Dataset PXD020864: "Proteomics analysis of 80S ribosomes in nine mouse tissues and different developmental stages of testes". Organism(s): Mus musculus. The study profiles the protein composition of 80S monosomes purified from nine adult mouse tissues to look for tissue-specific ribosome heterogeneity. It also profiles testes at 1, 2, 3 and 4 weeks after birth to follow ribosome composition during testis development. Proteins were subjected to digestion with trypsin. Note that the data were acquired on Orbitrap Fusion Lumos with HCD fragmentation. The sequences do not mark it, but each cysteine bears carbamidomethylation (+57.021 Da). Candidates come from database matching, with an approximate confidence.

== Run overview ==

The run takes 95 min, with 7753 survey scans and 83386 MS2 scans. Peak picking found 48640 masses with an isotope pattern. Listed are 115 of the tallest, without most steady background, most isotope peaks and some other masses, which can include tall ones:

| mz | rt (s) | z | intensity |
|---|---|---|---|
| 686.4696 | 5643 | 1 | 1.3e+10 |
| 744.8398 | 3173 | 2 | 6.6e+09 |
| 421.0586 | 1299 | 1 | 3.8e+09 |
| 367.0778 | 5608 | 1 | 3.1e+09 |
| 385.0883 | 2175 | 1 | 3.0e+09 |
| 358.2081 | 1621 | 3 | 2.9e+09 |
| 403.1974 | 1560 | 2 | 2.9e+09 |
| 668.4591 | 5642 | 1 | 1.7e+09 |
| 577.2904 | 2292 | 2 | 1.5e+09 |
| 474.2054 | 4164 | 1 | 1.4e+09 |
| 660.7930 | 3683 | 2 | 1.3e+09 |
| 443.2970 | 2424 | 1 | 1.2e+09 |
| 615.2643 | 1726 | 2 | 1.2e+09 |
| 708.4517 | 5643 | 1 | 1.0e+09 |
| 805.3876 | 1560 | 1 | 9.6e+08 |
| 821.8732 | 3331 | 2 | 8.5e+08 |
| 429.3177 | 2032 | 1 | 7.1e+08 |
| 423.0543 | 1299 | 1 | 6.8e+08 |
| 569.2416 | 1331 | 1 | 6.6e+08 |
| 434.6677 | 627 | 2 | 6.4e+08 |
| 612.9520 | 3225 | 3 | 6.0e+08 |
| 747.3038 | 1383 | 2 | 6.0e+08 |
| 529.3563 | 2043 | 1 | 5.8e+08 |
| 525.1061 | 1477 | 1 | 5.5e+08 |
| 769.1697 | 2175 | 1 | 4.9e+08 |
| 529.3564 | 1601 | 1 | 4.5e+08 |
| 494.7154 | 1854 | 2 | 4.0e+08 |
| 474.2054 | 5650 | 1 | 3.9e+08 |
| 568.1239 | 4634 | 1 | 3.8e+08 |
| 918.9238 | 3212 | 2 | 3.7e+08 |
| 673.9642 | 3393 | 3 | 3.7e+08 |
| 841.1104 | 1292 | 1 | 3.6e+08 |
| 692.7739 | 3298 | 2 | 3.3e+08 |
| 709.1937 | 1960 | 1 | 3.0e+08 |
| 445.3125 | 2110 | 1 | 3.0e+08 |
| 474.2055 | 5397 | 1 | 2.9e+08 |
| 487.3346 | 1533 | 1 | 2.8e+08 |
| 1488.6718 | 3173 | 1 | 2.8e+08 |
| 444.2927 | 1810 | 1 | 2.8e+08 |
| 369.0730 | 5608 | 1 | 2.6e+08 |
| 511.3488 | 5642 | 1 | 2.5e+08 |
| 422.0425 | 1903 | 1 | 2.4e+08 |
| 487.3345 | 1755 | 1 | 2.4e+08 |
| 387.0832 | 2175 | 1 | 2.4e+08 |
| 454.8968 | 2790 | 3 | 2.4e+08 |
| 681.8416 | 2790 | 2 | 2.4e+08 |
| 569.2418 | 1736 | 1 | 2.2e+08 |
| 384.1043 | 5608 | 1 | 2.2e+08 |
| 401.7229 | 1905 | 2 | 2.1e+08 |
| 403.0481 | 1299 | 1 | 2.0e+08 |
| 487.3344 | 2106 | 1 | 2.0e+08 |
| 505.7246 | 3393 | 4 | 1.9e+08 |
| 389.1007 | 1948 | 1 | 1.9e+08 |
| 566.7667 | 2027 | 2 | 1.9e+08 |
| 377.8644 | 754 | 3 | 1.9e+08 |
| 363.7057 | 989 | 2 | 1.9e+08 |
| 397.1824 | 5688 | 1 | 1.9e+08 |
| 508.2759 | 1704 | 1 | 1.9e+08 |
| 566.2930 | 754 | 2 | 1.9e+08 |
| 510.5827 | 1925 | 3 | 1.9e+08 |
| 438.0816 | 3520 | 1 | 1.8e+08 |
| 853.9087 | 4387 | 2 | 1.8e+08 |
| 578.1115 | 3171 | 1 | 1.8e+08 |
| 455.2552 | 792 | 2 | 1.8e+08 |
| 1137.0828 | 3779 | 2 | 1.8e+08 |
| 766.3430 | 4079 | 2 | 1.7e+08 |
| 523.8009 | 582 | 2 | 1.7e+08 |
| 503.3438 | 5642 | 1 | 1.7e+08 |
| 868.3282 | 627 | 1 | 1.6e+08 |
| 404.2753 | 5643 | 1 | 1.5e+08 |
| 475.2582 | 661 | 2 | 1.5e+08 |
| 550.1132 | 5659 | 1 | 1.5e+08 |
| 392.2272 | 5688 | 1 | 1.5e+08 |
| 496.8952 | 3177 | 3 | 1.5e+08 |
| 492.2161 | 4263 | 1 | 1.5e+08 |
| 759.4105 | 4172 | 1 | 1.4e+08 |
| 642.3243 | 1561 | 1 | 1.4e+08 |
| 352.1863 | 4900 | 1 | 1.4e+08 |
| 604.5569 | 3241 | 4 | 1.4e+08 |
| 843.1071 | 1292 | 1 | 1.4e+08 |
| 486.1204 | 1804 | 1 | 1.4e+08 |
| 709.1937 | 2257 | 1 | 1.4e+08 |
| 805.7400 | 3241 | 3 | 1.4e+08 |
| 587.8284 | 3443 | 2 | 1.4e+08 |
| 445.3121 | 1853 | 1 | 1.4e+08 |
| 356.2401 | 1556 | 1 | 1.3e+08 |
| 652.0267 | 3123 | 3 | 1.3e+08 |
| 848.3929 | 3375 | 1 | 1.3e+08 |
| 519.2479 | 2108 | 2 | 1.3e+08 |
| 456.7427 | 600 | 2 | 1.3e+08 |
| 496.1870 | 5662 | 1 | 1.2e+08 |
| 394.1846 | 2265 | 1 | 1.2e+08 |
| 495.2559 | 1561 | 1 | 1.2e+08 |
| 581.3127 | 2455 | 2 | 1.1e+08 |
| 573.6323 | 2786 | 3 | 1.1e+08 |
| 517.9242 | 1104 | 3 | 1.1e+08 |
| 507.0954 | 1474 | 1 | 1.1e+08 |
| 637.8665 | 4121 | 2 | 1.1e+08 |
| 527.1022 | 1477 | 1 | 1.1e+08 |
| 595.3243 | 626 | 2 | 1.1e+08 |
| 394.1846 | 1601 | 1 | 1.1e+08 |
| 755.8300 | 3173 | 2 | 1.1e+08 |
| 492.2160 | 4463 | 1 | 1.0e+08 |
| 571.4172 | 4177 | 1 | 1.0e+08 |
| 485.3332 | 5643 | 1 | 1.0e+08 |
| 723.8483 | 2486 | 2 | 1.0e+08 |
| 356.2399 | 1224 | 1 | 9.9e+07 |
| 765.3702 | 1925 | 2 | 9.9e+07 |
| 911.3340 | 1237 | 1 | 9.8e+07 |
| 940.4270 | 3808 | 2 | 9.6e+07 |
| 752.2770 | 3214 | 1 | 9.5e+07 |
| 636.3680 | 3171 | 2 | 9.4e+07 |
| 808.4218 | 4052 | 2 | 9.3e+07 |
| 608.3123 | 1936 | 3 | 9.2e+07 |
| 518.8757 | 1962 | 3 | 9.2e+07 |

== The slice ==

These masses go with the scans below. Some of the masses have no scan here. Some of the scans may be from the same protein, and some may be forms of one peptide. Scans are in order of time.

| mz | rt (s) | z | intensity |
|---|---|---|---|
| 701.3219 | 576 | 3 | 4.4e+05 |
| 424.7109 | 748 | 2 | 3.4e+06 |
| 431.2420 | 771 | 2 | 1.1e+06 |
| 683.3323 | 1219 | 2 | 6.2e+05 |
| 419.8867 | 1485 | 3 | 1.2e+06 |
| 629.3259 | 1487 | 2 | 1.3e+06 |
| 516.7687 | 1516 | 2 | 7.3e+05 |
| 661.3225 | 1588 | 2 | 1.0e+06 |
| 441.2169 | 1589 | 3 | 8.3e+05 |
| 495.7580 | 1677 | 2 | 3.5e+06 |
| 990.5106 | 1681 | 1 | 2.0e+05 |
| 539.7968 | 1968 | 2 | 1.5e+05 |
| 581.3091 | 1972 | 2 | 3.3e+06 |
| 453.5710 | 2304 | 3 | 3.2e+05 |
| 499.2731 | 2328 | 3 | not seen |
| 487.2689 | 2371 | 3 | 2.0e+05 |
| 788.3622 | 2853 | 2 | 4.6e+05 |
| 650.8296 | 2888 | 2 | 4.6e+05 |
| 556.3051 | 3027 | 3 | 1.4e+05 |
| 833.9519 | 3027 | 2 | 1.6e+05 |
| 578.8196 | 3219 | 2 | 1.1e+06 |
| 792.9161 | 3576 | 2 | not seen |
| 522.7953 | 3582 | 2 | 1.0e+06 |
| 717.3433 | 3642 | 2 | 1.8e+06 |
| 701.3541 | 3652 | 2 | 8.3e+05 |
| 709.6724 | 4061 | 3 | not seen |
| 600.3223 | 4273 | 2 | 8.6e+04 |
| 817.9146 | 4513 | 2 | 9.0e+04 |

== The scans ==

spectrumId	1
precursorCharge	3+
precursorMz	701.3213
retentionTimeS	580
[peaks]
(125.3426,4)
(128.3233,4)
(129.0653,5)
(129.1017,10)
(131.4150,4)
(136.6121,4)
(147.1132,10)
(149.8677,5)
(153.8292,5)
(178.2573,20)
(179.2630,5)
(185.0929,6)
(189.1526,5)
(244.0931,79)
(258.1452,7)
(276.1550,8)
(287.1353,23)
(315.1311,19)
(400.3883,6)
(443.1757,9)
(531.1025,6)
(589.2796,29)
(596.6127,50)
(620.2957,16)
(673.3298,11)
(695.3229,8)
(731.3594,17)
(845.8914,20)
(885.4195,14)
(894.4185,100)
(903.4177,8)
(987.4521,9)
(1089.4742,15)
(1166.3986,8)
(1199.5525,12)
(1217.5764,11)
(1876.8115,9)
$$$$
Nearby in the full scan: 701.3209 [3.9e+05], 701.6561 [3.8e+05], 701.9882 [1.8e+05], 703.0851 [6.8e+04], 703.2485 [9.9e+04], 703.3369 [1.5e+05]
Ion assignments:
147.1132 → y(1)
276.1550 → y(2)
589.2796 → y(5)
731.3594 → y(7)
903.4177 → y(9)
1089.4742 → y(11)
1217.5764 → y(12)
673.3298 → y(13)++
845.8914 → y(16)++
894.4185 → y(17)++
620.2957 → y(18)+++
987.4521 → y(19)++
129.0653 → b(2)
244.0931 → b(3)
315.1311 → b(4)
1199.5525 → b(12)
129.1017 → y(1)-H2O
258.1452 → y(2)-H2O
885.4195 → y(17)-H2O++
287.1353 → a(4)
695.3229 → parent-H2O+++
185.0929 → PS internal
443.1757 → PSEE internal
Top candidate: AGDAPSEEKKGEGDAAPSEEK
Match confidence: secure
Protein: Neuromodulin (Gap43, P06837)

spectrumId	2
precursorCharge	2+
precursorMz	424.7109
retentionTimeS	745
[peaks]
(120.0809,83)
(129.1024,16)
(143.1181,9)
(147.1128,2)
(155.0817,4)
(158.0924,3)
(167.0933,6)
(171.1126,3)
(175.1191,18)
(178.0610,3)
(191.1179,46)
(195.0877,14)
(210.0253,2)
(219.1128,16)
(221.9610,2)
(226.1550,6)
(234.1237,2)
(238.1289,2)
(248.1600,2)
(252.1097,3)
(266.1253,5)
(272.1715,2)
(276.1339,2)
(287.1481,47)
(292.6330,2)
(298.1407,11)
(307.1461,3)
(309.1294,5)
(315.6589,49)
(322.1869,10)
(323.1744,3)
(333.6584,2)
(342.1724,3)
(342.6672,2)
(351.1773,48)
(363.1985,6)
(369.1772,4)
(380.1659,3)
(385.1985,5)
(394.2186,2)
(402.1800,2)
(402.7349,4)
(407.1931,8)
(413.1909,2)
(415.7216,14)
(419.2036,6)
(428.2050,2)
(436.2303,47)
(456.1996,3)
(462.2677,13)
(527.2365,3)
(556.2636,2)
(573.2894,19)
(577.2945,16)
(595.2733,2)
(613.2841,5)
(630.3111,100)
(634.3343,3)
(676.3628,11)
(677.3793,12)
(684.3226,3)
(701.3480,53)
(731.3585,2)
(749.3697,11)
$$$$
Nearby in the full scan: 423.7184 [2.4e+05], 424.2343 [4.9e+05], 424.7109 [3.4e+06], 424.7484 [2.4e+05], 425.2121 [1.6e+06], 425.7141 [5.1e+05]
Ion assignments:
175.1191 → y(1)
322.1869 → y(2)
436.2303 → y(3)
573.2894 → y(4)
287.1481 → y(4)++
630.3111 → y(5)
315.6589 → y(5)++
701.3480 → y(6)
351.1773 → y(6)++
219.1128 → b(2)
276.1339 → b(3)
413.1909 → b(4)
527.2365 → b(5)
158.0924 → y(1)-NH3
419.2036 → y(3)-NH3
556.2636 → y(4)-NH3
613.2841 → y(5)-NH3
307.1461 → y(5)-NH3++
684.3226 → y(6)-NH3
342.6672 → y(6)-NH3++
191.1179 → a(2)
385.1985 → a(4)
167.0933 → GH-CO internal
195.0877 → GH internal
252.1097 → HN internal
266.1253 → AGH internal
309.1294 → GHN internal
380.1659 → AGHN internal
456.1996 → GHNF internal
120.0809 → Imm-F
Top candidate: FAGHNFR
Match confidence: secure
Protein: Gamma-enolase (Eno2, P17183)

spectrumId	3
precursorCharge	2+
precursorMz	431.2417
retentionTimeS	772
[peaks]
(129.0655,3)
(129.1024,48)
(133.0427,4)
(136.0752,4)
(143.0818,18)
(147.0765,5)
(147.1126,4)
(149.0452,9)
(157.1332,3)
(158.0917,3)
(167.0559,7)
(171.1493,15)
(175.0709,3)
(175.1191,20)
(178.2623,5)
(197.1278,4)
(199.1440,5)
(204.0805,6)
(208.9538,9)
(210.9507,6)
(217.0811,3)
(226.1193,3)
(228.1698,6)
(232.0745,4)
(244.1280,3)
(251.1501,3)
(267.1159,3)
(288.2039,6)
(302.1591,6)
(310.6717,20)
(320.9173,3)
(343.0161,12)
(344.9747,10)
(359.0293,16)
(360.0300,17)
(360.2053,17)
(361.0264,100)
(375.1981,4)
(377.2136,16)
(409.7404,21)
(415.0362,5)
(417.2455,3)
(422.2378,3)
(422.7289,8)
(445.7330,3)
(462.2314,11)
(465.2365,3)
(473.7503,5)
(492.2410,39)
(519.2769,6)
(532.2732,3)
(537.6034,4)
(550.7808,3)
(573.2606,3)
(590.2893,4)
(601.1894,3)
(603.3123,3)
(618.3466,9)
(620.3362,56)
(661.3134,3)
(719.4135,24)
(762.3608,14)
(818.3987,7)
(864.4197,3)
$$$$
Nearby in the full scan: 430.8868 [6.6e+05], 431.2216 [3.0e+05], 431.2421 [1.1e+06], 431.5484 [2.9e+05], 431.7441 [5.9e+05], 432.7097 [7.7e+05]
Ion assignments:
175.1191 → y(1)
377.2136 → y(3)
492.2410 → y(4)
620.3362 → y(5)
310.6717 → y(5)++
360.2053 → y(6)++
143.0818 → b(1)
158.0917 → y(1)-NH3
603.3123 → y(5)-NH3
302.1591 → y(5)-NH3++
422.2378 → parent-H2O++
422.7289 → parent-NH3++
Top candidate: (carb)-VVKDTTR
Match confidence: probable
Protein: V-type proton ATPase subunit E 1 (Atp6v1e1, P50518)

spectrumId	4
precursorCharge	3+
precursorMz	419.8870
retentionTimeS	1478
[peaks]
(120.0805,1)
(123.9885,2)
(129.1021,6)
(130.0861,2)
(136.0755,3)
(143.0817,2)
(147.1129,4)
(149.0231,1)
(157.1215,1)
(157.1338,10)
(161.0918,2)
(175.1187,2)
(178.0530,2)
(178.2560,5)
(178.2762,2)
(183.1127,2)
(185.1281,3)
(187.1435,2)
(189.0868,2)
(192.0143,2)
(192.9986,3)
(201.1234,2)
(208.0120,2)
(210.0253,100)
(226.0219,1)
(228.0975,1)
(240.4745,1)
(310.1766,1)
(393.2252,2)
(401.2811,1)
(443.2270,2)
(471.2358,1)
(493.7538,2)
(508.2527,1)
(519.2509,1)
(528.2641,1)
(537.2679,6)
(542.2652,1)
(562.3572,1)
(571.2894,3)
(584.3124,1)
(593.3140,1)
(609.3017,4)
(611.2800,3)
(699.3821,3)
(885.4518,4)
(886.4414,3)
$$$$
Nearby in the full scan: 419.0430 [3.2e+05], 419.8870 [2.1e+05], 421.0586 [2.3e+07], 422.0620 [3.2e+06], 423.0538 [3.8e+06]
Ion assignments:
147.1129 → y(1)
310.1766 → y(2)
571.2894 → y(5)
699.3821 → y(6)
885.4518 → y(8)
443.2270 → y(8)++
493.7538 → y(9)++
537.2679 → y(10)++
185.1281 → b(2)
129.1021 → y(1)-H2O
130.0861 → y(1)-NH3
528.2641 → y(10)-H2O++
157.1338 → a(2)
120.0805 → Imm-F
136.0755 → Imm-Y
Top candidate: ALSTGEKGFGYK
Match confidence: secure
Protein: Peptidyl-prolyl cis-trans isomerase A (Ppia, P17742)

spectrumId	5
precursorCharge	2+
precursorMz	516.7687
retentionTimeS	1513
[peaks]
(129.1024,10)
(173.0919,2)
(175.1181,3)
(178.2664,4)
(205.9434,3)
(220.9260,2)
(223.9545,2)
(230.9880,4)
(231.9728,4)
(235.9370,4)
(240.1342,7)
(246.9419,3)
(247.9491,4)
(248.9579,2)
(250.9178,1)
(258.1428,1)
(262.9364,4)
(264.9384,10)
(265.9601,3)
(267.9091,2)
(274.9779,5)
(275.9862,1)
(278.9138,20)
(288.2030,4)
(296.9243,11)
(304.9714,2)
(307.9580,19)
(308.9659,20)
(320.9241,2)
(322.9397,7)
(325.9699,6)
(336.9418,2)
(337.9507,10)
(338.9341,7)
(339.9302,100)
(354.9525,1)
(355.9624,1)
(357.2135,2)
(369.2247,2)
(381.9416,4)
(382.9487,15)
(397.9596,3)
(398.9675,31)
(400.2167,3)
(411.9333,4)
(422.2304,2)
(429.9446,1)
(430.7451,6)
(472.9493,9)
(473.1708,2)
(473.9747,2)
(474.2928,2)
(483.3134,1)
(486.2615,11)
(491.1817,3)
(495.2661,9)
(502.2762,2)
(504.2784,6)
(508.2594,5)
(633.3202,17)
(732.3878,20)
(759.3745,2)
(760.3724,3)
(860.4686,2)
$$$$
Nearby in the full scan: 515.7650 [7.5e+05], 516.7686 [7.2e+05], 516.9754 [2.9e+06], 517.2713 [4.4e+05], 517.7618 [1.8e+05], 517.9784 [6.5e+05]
Ion assignments:
175.1181 → y(1)
288.2030 → y(2)
504.2784 → y(4)
633.3202 → y(5)
732.3878 → y(6)
430.7451 → y(7)++
400.2167 → b(3)
486.2615 → y(4)-H2O
422.2304 → y(7)-NH3++
508.2594 → parent-NH3++
Top candidate: (carb)-EKVESELR
Match confidence: probable
Protein: 14-3-3 protein theta (Ywhaq, P68254)

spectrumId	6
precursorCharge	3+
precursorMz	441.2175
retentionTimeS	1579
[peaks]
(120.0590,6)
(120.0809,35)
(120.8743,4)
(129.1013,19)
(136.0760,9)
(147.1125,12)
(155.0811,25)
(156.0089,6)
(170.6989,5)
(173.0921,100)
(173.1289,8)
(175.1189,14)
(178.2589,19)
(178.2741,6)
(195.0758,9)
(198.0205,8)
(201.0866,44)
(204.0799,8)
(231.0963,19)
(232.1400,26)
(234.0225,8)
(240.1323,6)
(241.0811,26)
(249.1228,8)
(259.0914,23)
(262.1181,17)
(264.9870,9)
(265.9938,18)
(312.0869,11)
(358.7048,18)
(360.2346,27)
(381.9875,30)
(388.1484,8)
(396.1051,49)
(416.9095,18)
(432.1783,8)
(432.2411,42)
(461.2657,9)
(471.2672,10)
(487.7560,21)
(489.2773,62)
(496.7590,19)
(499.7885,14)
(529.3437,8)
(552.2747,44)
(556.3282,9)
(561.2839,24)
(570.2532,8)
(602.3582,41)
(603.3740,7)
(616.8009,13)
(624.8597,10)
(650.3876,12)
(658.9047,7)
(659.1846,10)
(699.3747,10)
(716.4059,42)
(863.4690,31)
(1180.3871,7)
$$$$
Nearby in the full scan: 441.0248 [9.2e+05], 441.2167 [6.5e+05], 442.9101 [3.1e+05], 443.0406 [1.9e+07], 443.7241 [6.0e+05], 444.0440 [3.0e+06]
Ion assignments:
175.1189 → y(1)
232.1400 → y(2)
360.2346 → y(3)
489.2773 → y(4)
602.3582 → y(5)
716.4059 → y(6)
358.7048 → y(6)++
863.4690 → y(7)
432.2411 → y(7)++
496.7590 → y(8)++
561.2839 → y(9)++
201.0866 → b(2)
471.2672 → y(4)-H2O
699.3747 → y(6)-NH3
487.7560 → y(8)-H2O++
552.2747 → y(9)-H2O++
616.8009 → y(10)-H2O++
173.0921 → a(2)
231.0963 → EE-CO internal
241.0811 → EE-H2O internal
259.0914 → EE internal
262.1181 → FN internal
120.0809 → Imm-F
Top candidate: AEEEFNIEKGR
Match confidence: secure
Protein: V-type proton ATPase subunit E 1 (Atp6v1e1, P50518) (or a close relative)

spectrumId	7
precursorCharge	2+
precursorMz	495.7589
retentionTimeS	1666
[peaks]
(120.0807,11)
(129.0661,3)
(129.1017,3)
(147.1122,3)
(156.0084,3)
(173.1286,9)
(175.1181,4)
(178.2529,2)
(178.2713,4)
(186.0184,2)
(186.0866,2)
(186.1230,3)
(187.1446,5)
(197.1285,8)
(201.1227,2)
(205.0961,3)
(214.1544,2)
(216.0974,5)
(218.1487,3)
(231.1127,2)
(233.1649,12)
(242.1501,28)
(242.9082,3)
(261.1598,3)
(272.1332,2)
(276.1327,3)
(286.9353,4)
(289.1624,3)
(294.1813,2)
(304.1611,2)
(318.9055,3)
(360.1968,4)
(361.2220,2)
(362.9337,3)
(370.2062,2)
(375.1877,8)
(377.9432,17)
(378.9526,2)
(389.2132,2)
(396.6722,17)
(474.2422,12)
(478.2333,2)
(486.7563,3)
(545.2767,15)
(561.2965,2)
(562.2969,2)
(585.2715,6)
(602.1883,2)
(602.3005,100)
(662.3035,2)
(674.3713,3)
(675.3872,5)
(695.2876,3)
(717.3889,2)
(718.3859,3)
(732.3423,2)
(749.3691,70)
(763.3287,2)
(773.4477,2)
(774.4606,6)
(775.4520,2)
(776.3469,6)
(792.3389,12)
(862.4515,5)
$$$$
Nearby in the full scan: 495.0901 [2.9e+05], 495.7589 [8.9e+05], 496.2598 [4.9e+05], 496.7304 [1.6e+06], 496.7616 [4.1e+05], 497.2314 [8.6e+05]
Ion assignments:
175.1181 → y(1)
289.1624 → y(2)
360.1968 → y(3)
474.2422 → y(4)
545.2767 → y(5)
602.3005 → y(6)
749.3691 → y(7)
375.1877 → y(7)++
862.4515 → y(8)
129.0661 → b(2)
242.1501 → b(3)
389.2132 → b(4)
272.1332 → y(2)-NH3
585.2715 → y(6)-NH3
732.3423 → y(7)-NH3
214.1544 → a(3)
361.2220 → a(4)
486.7563 → parent-H2O++
186.0866 → AN internal
205.0961 → FG internal
233.1649 → LF-CO internal
261.1598 → LF internal
276.1327 → FGA internal
120.0807 → Imm-F
Top candidate: GALFGANANR
Match confidence: secure
Protein: V-type proton ATPase subunit E 1 (Atp6v1e1, P50518)

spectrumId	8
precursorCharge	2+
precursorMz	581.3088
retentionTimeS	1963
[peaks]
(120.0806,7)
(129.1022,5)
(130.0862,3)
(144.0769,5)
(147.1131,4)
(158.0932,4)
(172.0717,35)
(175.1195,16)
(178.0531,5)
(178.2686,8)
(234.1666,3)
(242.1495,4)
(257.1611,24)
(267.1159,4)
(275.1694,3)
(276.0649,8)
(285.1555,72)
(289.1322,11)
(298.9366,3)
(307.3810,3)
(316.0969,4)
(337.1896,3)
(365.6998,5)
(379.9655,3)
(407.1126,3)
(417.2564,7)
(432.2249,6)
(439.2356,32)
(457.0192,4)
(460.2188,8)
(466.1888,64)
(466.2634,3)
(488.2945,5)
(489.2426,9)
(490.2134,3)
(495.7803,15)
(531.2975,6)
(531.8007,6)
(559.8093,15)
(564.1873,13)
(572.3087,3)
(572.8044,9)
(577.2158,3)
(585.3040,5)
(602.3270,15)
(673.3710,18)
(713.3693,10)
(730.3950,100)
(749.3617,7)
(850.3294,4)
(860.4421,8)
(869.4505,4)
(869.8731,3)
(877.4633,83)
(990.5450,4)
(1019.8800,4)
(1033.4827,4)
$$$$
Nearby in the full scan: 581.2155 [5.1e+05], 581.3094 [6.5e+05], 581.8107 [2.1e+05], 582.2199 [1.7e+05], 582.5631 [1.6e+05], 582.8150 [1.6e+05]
Ion assignments:
147.1131 → y(1)
417.2564 → y(3)
488.2945 → y(4)
602.3270 → y(5)
673.3710 → y(6)
337.1896 → y(6)++
730.3950 → y(7)
365.6998 → y(7)++
877.4633 → y(8)
439.2356 → y(8)++
990.5450 → y(9)
495.7803 → y(9)++
531.2975 → y(10)++
172.0717 → b(2)
285.1555 → b(3)
432.2249 → b(4)
489.2426 → b(5)
129.1022 → y(1)-H2O
130.0862 → y(1)-NH3
585.3040 → y(5)-NH3
713.3693 → y(7)-NH3
860.4421 → y(8)-NH3
144.0769 → a(2)
257.1611 → a(3)
572.3087 → parent-H2O++
572.8044 → parent-NH3++
120.0806 → Imm-F
531.8007 → y(10)++ isotope
Top candidate: (carb)-GALFGANANRK
Match confidence: probable
Protein: V-type proton ATPase subunit E 1 (Atp6v1e1, P50518)

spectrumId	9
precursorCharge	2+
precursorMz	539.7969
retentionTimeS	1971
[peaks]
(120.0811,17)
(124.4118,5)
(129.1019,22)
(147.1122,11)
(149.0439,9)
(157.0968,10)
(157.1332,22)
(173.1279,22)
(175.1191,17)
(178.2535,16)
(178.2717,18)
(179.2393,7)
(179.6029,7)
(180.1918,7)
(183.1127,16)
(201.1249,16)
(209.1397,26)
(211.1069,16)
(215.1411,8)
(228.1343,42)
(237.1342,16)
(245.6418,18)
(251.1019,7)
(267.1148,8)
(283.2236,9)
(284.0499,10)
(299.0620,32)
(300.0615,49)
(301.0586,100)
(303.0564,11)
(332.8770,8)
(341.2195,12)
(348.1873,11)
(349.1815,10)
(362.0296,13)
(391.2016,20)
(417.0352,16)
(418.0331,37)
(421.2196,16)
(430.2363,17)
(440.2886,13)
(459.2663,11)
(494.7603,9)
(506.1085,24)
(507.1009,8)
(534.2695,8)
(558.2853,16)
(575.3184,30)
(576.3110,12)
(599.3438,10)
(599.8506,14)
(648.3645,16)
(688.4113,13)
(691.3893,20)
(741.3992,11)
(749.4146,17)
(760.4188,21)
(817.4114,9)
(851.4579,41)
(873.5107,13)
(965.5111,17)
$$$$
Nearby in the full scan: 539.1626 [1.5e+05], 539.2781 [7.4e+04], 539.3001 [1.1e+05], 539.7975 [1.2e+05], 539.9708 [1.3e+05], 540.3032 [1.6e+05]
Ion assignments:
147.1122 → y(1)
348.1873 → y(3)
575.3184 → y(5)
688.4113 → y(6)
851.4579 → y(7)
965.5111 → y(8)
228.1343 → b(2)
391.2016 → b(3)
129.1019 → y(1)-H2O
430.2363 → y(4)-NH3
558.2853 → y(5)-NH3
211.1069 → b(2)-NH3
341.2195 → IQV internal
Top candidate: LNYIQVSNK
Match confidence: secure
Protein: Double zinc ribbon and ankyrin repeat-containing protein 1 (Dzank1, Q8C008)

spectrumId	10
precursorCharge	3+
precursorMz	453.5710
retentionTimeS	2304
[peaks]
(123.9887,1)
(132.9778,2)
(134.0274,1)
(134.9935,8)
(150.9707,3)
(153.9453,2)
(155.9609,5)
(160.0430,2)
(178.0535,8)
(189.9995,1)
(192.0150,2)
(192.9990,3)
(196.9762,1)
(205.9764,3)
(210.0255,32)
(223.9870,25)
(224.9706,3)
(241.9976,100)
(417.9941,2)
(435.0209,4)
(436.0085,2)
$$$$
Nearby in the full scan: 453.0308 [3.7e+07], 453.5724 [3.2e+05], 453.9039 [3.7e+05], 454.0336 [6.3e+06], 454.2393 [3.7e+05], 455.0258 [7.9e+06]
Ion assignments: none made
Top candidate: FAGHNFRNPSVL
Match confidence: uncertain
Protein: Gamma-enolase (Eno2, P17183), if the peptide is right

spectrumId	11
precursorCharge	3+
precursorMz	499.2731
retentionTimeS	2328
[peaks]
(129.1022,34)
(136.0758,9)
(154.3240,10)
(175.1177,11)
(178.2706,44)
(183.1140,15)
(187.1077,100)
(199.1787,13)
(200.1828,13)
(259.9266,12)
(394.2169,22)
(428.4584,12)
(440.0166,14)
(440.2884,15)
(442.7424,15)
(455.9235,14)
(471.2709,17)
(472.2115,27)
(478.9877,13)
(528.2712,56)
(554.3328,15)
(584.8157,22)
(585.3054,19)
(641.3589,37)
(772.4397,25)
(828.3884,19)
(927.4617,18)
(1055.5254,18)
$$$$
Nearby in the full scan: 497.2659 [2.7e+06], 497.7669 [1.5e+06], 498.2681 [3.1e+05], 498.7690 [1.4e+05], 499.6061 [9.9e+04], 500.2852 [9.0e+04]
Ion assignments:
175.1177 → y(1)
472.2115 → y(3)
828.3884 → y(6)
927.4617 → y(7)
1055.5254 → y(8)
528.2712 → y(8)++
584.8157 → y(9)++
641.3589 → y(10)++
187.1077 → a(2)
Top candidate: DVIIKVDQICHR
Match confidence: secure
Protein: SUMO-activating enzyme subunit 1 (Sae1, Q9R1T2)

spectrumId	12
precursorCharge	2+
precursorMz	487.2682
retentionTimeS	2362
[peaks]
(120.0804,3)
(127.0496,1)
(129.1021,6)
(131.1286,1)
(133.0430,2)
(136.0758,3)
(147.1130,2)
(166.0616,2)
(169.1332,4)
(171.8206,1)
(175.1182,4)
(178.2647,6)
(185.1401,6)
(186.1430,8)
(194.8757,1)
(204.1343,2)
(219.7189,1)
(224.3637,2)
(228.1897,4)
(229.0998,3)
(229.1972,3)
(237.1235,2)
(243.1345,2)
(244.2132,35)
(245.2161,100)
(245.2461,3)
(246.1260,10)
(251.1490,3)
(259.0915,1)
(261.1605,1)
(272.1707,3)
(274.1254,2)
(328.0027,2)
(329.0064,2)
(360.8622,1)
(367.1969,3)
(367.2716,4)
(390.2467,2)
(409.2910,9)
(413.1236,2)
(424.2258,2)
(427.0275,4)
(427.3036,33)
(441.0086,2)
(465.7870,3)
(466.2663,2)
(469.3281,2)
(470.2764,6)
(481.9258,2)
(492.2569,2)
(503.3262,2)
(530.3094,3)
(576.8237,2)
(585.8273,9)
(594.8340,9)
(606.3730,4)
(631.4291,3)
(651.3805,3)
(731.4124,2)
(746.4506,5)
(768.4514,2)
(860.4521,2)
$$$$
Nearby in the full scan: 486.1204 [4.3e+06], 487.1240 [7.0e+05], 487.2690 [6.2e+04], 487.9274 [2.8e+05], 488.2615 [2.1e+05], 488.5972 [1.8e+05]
Ion assignments:
147.1130 → y(1)
731.4124 → y(6)
860.4521 → y(7)
243.1345 → b(2)
470.2764 → b(4)
129.1021 → y(1)-H2O
Top candidate: IERAVEEK
Match confidence: uncertain
Protein: Gamma-enolase (Eno2, P17183), if the peptide is right

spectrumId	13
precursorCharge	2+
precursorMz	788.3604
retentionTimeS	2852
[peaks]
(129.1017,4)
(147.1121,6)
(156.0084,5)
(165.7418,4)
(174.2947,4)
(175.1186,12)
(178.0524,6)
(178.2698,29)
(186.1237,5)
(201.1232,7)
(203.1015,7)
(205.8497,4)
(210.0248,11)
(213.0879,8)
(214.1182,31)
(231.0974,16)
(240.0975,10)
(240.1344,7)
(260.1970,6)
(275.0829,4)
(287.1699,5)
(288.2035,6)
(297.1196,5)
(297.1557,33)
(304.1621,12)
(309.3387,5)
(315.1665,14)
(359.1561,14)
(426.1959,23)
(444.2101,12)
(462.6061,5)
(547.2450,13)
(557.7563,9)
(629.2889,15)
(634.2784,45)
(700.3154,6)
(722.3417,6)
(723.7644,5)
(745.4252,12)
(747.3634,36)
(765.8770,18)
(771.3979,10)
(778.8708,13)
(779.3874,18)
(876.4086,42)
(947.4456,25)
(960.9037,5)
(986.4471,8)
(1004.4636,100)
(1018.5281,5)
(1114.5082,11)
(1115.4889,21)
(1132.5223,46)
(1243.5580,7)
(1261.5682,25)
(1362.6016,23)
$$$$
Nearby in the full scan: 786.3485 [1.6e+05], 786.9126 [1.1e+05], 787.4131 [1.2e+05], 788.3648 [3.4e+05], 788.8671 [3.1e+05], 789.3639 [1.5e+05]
Ion assignments:
175.1186 → y(1)
304.1621 → y(2)
547.2450 → y(4)
634.2784 → y(5)
747.3634 → y(6)
876.4086 → y(7)
947.4456 → y(8)
1004.4636 → y(9)
1132.5223 → y(10)
1261.5682 → y(11)
1362.6016 → y(12)
214.1182 → b(2)
315.1665 → b(3)
444.2101 → b(4)
629.2889 → b(6)
986.4471 → y(9)-H2O
1114.5082 → y(10)-H2O
1115.4889 → y(10)-NH3
557.7563 → y(10)-H2O++
1243.5580 → y(11)-H2O
722.3417 → y(13)-H2O++
297.1557 → b(3)-H2O
426.1959 → b(4)-H2O
186.1237 → a(2)
287.1699 → a(3)
201.1232 → VT internal
203.1015 → TE-CO internal
213.0879 → TE-H2O internal
231.0974 → TE internal
359.1561 → TEQ internal
Top candidate: (carb)-AVTEQGAELSNEER
Match confidence: probable
Protein: 14-3-3 protein theta (Ywhaq, P68254)

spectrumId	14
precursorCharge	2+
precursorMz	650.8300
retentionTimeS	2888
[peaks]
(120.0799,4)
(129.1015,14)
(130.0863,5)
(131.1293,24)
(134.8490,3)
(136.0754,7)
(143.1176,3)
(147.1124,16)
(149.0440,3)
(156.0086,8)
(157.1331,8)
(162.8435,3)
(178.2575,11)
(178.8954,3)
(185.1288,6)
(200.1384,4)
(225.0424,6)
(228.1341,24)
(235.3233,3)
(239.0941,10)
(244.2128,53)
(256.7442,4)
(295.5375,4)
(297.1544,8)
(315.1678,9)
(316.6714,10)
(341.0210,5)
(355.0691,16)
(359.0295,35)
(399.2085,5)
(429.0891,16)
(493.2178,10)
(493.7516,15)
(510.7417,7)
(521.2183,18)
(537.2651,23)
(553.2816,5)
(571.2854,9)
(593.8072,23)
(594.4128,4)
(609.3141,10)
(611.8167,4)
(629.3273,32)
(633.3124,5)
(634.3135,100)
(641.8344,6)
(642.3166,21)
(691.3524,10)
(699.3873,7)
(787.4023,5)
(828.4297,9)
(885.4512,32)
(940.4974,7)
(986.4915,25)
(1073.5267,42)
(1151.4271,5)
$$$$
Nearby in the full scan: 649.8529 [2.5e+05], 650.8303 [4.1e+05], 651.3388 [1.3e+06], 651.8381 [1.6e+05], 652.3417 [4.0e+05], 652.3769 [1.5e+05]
Against scan 4, this peptide measures about 43.01 Da heavier. Shared peaks include scan 4's y(1), y(5), y(6), y(8), y(9)++ and y(10)++. Shifted by that mass: that scan's b(2) to 228.1341.
Ion assignments:
147.1124 → y(1)
571.2854 → y(5)
699.3873 → y(6)
828.4297 → y(7)
885.4512 → y(8)
986.4915 → y(9)
493.7516 → y(9)++
1073.5267 → y(10)
537.2651 → y(10)++
593.8072 → y(11)++
228.1341 → b(2)
315.1678 → b(3)
787.4023 → b(8)
129.1015 → y(1)-H2O
130.0863 → y(1)-NH3
297.1544 → b(3)-H2O
200.1384 → a(2)
641.8344 → parent-H2O++
642.3166 → parent-NH3++
120.0799 → Imm-F
136.0754 → Imm-Y
Top candidate: (carb)-ALSTGEKGFGYK
Match confidence: favoured
Protein: Peptidyl-prolyl cis-trans isomerase A (Ppia, P17742), if the peptide is right

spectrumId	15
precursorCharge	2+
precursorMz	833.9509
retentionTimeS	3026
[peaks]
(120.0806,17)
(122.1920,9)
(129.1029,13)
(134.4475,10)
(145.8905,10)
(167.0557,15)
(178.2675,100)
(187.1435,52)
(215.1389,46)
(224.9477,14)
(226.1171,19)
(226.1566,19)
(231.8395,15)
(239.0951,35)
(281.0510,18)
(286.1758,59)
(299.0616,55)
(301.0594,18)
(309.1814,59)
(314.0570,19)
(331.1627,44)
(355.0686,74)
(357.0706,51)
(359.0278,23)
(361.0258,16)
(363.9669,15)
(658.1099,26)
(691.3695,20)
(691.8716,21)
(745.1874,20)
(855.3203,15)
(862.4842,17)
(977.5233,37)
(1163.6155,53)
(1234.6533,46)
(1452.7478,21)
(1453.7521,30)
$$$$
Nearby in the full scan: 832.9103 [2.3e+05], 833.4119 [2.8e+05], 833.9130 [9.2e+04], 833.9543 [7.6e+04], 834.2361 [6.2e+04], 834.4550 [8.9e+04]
Ion assignments:
862.4842 → y(8)
977.5233 → y(9)
1163.6155 → y(11)
1234.6533 → y(12)
691.3695 → y(13)++
1452.7478 → y(14)
215.1389 → b(2)
286.1758 → b(3)
129.1029 → y(1)-H2O
187.1435 → a(2)
120.0806 → Imm-F
691.8716 → y(13)++ isotope
1453.7521 → y(14) isotope
Top candidate: TLAFASVDLTNKTTGK
Match confidence: probable
Protein: Acyl-coenzyme A thioesterase 13 (Acot13, Q9CQR4)

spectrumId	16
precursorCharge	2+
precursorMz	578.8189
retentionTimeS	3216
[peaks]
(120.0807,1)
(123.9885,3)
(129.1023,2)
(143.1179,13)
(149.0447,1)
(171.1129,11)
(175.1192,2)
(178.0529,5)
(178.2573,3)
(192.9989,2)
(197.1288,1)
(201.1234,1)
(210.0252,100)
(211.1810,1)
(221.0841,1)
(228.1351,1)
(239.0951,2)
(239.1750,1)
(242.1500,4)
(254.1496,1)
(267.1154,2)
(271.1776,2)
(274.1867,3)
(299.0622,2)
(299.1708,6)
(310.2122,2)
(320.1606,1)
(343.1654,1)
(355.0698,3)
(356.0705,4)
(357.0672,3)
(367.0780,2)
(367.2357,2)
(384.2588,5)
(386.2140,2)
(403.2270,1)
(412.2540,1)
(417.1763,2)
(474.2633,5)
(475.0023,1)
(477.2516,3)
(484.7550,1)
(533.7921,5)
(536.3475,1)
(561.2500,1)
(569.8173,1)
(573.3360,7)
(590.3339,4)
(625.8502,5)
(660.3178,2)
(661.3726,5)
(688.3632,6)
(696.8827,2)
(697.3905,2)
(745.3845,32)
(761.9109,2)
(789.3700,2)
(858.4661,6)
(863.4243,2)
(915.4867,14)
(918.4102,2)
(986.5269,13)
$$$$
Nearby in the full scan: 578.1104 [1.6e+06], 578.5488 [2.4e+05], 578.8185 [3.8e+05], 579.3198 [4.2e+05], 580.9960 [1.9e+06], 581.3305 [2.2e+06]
Ion assignments:
175.1192 → y(1)
274.1867 → y(2)
403.2270 → y(3)
474.2633 → y(4)
573.3360 → y(5)
688.3632 → y(6)
745.3845 → y(7)
858.4661 → y(8)
915.4867 → y(9)
986.5269 → y(10)
171.1129 → b(2)
242.1500 → b(3)
299.1708 → b(4)
412.2540 → b(5)
484.7550 → y(10)-H2O++
143.1179 → a(2)
271.1776 → a(4)
384.2588 → a(5)
569.8173 → parent-H2O++
228.1351 → GLG internal
Top candidate: GIAGLGDVAEVR
Match confidence: secure
Protein: Glycogen phosphorylase, brain form (Pygb, Q8CI94)

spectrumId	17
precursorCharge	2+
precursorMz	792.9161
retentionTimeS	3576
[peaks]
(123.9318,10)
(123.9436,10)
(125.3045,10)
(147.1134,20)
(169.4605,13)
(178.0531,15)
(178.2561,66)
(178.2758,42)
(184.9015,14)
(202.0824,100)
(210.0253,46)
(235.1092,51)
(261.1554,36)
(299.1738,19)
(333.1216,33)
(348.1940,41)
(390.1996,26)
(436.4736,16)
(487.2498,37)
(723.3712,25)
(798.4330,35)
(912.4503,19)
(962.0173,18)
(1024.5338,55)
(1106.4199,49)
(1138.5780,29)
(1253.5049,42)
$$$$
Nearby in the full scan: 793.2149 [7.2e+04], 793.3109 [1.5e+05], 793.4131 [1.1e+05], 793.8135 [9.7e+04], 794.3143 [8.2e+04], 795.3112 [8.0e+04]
Ion assignments:
147.1134 → y(1)
261.1554 → y(2)
390.1996 → y(3)
487.2498 → y(4)
798.4330 → y(7)
1024.5338 → y(9)
1138.5780 → y(10)
235.1092 → b(2)
348.1940 → b(3)
Top candidate: SFLVNPEPLTPENK
Match confidence: secure
Protein: Double zinc ribbon and ankyrin repeat-containing protein 1 (Dzank1, Q8C008)

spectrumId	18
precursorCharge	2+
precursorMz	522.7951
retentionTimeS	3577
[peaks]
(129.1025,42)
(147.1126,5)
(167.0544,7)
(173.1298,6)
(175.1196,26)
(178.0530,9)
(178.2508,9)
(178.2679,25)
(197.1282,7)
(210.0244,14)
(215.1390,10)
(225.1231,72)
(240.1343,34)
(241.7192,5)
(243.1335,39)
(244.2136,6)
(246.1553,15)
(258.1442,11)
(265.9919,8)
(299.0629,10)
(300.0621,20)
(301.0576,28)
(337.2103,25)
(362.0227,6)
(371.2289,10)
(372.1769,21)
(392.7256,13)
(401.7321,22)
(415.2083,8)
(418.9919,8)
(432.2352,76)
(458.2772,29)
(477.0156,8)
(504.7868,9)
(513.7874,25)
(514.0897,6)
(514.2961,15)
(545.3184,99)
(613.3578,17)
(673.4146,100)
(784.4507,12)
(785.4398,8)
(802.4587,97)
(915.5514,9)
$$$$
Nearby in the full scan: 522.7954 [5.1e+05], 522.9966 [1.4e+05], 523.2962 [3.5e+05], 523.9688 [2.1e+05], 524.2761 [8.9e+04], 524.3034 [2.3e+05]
Ion assignments:
175.1196 → y(1)
246.1553 → y(2)
432.2352 → y(3)
545.3184 → y(4)
673.4146 → y(5)
337.2103 → y(5)++
802.4587 → y(6)
401.7321 → y(6)++
915.5514 → y(7)
458.2772 → y(7)++
243.1335 → b(2)
372.1769 → b(3)
613.3578 → b(5)
415.2083 → y(3)-NH3
784.4507 → y(6)-H2O
785.4398 → y(6)-NH3
392.7256 → y(6)-H2O++
225.1231 → b(2)-H2O
215.1390 → a(2)
513.7874 → parent-H2O++
240.1343 → EK-H2O internal
258.1442 → EK internal
371.2289 → IEK internal
Top candidate: (ac)-SIEKIWAR
Match confidence: secure
Protein: Gamma-enolase (Eno2, P17183)

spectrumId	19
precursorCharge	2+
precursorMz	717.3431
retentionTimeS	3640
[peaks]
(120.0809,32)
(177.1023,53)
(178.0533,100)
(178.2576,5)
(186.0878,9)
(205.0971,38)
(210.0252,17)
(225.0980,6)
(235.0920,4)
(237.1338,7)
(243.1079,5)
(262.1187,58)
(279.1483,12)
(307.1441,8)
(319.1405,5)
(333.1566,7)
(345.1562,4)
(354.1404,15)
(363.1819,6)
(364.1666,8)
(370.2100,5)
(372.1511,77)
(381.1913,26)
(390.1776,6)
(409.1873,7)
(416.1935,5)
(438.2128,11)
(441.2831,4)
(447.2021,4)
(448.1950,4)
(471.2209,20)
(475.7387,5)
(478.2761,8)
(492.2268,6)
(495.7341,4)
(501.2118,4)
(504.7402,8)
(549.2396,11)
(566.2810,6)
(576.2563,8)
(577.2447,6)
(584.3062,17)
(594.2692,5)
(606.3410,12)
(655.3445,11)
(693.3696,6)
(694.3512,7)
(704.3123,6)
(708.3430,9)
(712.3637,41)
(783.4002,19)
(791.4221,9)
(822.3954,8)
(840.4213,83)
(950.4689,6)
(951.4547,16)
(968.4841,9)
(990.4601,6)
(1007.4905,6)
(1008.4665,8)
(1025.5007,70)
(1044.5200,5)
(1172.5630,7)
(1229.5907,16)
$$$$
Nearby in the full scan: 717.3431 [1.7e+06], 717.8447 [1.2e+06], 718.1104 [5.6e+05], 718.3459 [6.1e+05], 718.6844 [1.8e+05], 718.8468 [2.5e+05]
Ion assignments:
235.0920 → y(2)
372.1511 → y(3)
471.2209 → y(4)
584.3062 → y(5)
655.3445 → y(6)
712.3637 → y(7)
783.4002 → y(8)
840.4213 → y(9)
968.4841 → y(10)
1025.5007 → y(11)
1172.5630 → y(12)
1229.5907 → y(13)
205.0971 → b(2)
262.1187 → b(3)
409.1873 → b(4)
594.2692 → b(6)
354.1404 → y(3)-H2O
694.3512 → y(7)-H2O
950.4689 → y(10)-H2O
951.4547 → y(10)-NH3
475.7387 → y(10)-H2O++
1007.4905 → y(11)-H2O
1008.4665 → y(11)-NH3
504.7402 → y(11)-NH3++
448.1950 → b(5)-H2O
576.2563 → b(6)-H2O
577.2447 → b(6)-NH3
704.3123 → b(8)-H2O
1044.5200 → b(12)-H2O
177.1023 → a(2)
381.1913 → a(4)
708.3430 → parent-H2O++
186.0878 → GQ internal
225.0980 → HS internal
237.1338 → VH internal
243.1079 → GQG internal
333.1566 → FGQ internal
390.1776 → GFGQ internal
120.0809 → Imm-F
Top candidate: GFGFGQGAGALVHSE
Match confidence: secure
Protein: Cysteine and glycine-rich protein 1 (Csrp1, P97315)

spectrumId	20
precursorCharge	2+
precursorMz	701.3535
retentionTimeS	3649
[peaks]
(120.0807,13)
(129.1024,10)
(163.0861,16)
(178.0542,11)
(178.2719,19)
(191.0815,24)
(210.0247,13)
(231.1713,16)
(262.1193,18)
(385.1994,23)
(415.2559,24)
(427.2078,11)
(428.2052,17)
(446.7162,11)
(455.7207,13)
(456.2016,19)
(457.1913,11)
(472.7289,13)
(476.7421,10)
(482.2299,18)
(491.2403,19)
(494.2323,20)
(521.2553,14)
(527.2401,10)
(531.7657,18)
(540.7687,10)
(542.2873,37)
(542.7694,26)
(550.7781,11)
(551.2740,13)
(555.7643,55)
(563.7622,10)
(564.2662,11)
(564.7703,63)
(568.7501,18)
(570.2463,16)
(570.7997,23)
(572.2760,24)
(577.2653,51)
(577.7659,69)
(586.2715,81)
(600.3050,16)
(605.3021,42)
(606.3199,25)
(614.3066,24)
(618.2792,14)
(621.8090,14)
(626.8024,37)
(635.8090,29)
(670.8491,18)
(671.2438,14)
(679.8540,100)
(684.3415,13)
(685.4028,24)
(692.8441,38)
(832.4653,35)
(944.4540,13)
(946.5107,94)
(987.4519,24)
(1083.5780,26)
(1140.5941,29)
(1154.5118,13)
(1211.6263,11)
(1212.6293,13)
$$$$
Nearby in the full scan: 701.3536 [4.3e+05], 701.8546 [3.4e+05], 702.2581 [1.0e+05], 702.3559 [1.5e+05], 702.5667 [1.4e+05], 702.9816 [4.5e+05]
Ion assignments:
231.1713 → y(2)
415.2559 → y(4)
685.4028 → y(6)
832.4653 → y(7)
946.5107 → y(8)
1083.5780 → y(9)
542.2873 → y(9)++
1140.5941 → y(10)
570.7997 → y(10)++
1211.6263 → y(11)
606.3199 → y(11)++
191.0815 → b(1)
262.1193 → b(2)
456.2016 → b(4)
570.2463 → b(5)
987.4519 → b(8)
494.2323 → b(8)++
586.2715 → b(10)++
635.8090 → b(11)++
428.2052 → b(7)-H2O++
1154.5118 → b(10)-NH3
577.2653 → b(10)-H2O++
577.7659 → b(10)-NH3++
626.8024 → b(11)-H2O++
163.0861 → a(1)
692.8441 → parent-NH3++
120.0807 → Imm-F
1212.6293 → y(11) isotope
Top candidate: (carb)-FAGHNFRNPSVL
Match confidence: probable
Protein: Gamma-enolase (Eno2, P17183)

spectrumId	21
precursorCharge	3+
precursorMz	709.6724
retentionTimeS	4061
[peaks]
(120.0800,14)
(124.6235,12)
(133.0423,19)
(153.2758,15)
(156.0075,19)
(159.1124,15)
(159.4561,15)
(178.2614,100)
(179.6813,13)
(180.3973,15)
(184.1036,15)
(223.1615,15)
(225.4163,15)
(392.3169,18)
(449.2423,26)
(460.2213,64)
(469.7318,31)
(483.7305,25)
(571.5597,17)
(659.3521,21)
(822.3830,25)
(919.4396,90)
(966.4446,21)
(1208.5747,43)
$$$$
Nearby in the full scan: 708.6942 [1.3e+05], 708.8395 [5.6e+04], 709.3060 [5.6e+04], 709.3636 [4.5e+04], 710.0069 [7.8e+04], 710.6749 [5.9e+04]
Ion assignments: none made
Top candidate: no reliable match

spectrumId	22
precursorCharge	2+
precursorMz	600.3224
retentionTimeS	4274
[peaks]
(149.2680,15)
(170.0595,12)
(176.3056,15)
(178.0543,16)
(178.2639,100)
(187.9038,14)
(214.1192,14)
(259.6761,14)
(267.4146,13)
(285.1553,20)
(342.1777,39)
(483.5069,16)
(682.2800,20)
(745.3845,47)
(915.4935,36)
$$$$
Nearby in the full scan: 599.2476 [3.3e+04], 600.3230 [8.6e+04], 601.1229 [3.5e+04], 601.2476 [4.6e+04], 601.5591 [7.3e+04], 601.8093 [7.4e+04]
Ion assignments:
745.3845 → y(7)
915.4935 → y(9)
214.1192 → b(2)
285.1553 → b(3)
342.1777 → b(4)
Top candidate: (carb)-GIAGLGDVAEVR
Match confidence: uncertain
Protein: Glycogen phosphorylase, brain form (Pygb, Q8CI94), if the peptide is right

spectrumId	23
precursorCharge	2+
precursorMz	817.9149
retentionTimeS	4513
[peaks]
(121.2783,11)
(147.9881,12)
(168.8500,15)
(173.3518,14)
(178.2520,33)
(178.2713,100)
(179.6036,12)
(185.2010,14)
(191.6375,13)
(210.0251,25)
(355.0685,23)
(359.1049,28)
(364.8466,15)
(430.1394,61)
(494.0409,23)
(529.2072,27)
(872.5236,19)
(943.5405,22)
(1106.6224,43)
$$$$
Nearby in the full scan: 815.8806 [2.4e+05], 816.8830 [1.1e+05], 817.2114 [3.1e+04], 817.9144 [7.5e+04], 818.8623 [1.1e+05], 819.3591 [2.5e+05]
Ion assignments:
872.5236 → y(9)
1106.6224 → y(11)
359.1049 → b(3)
430.1394 → b(4)
529.2072 → b(5)
Top candidate: CSQ(-nh3)AVYAAEKVIGAGK
Match confidence: uncertain
Protein: Cysteine and glycine-rich protein 1 (Csrp1, P97315), if the peptide is right

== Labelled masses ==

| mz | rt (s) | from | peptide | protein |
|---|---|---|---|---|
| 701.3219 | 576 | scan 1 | AGDAPSEEKKGEGDAAPSEEK | Gap43 |
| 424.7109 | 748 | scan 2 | FAGHNFR | Eno2 |
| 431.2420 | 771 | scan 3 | (carb)-VVKDTTR | Atp6v1e1 |
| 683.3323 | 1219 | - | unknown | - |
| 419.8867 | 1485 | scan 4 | ALSTGEKGFGYK | Ppia |
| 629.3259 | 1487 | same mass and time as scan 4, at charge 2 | ALSTGEKGFGYK | Ppia |
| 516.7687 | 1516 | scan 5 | (carb)-EKVESELR | Ywhaq |
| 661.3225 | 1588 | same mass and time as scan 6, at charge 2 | AEEEFNIEKGR | Atp6v1e1 (or a close relative) |
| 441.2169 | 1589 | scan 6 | AEEEFNIEKGR | Atp6v1e1 (or a close relative) |
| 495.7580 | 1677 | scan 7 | GALFGANANR | Atp6v1e1 |
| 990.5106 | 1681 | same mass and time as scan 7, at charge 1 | GALFGANANR | Atp6v1e1 |
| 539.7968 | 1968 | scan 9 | LNYIQVSNK | Dzank1 |
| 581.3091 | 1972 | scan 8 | (carb)-GALFGANANRK | Atp6v1e1 |
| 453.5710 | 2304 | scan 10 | FAGHNFRNPSVL (uncertain) | Eno2, if the peptide is right |
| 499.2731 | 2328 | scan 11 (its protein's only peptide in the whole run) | DVIIKVDQICHR | Sae1 (rests on one peptide) |
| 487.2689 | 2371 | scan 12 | IERAVEEK (uncertain) | Eno2, if the peptide is right |
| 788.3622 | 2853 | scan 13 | (carb)-AVTEQGAELSNEER | Ywhaq |
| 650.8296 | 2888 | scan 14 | (carb)-ALSTGEKGFGYK (uncertain) | Ppia, if the peptide is right |
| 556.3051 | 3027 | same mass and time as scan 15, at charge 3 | TLAFASVDLTNKTTGK | Acot13 |
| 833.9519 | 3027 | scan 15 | TLAFASVDLTNKTTGK | Acot13 |
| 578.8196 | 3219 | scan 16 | GIAGLGDVAEVR | Pygb |
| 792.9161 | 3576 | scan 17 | SFLVNPEPLTPENK | Dzank1 |
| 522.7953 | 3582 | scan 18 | (ac)-SIEKIWAR | Eno2 |
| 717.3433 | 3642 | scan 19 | GFGFGQGAGALVHSE | Csrp1 |
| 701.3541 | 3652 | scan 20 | (carb)-FAGHNFRNPSVL | Eno2 |
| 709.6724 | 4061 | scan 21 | unknown | - |
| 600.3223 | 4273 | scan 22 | (carb)-GIAGLGDVAEVR (only a guess) | Pygb, if the peptide is right |
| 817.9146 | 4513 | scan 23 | CSQ(-nh3)AVYAAEKVIGAGK (only a guess) | Csrp1, if the peptide is right |

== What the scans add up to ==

- Scans 2, 18 and 20: 3 peptides of Gamma-enolase (Eno2, P17183). These scans cover residues 2-9 and 423-434 of its 434 residues. Scans 10 and 12 may belong here too.
- Scans 3, 6, 7 and 8: 4 peptides of V-type proton ATPase subunit E 1 (Atp6v1e1, P50518). These scans cover residues 34-44, 105-111 and 213-223 of its 226 residues. 1 of the peptides could also come from a close relative.
- Scans 5 and 13: 2 peptides of 14-3-3 protein theta (Ywhaq, P68254). These scans cover residues 28-41 and 84-91 of its 245 residues.
- Scans 9 and 17: 2 peptides of Double zinc ribbon and ankyrin repeat-containing protein 1 (Dzank1, Q8C008). These scans cover residues 555-563 and 620-633 of its 778 residues.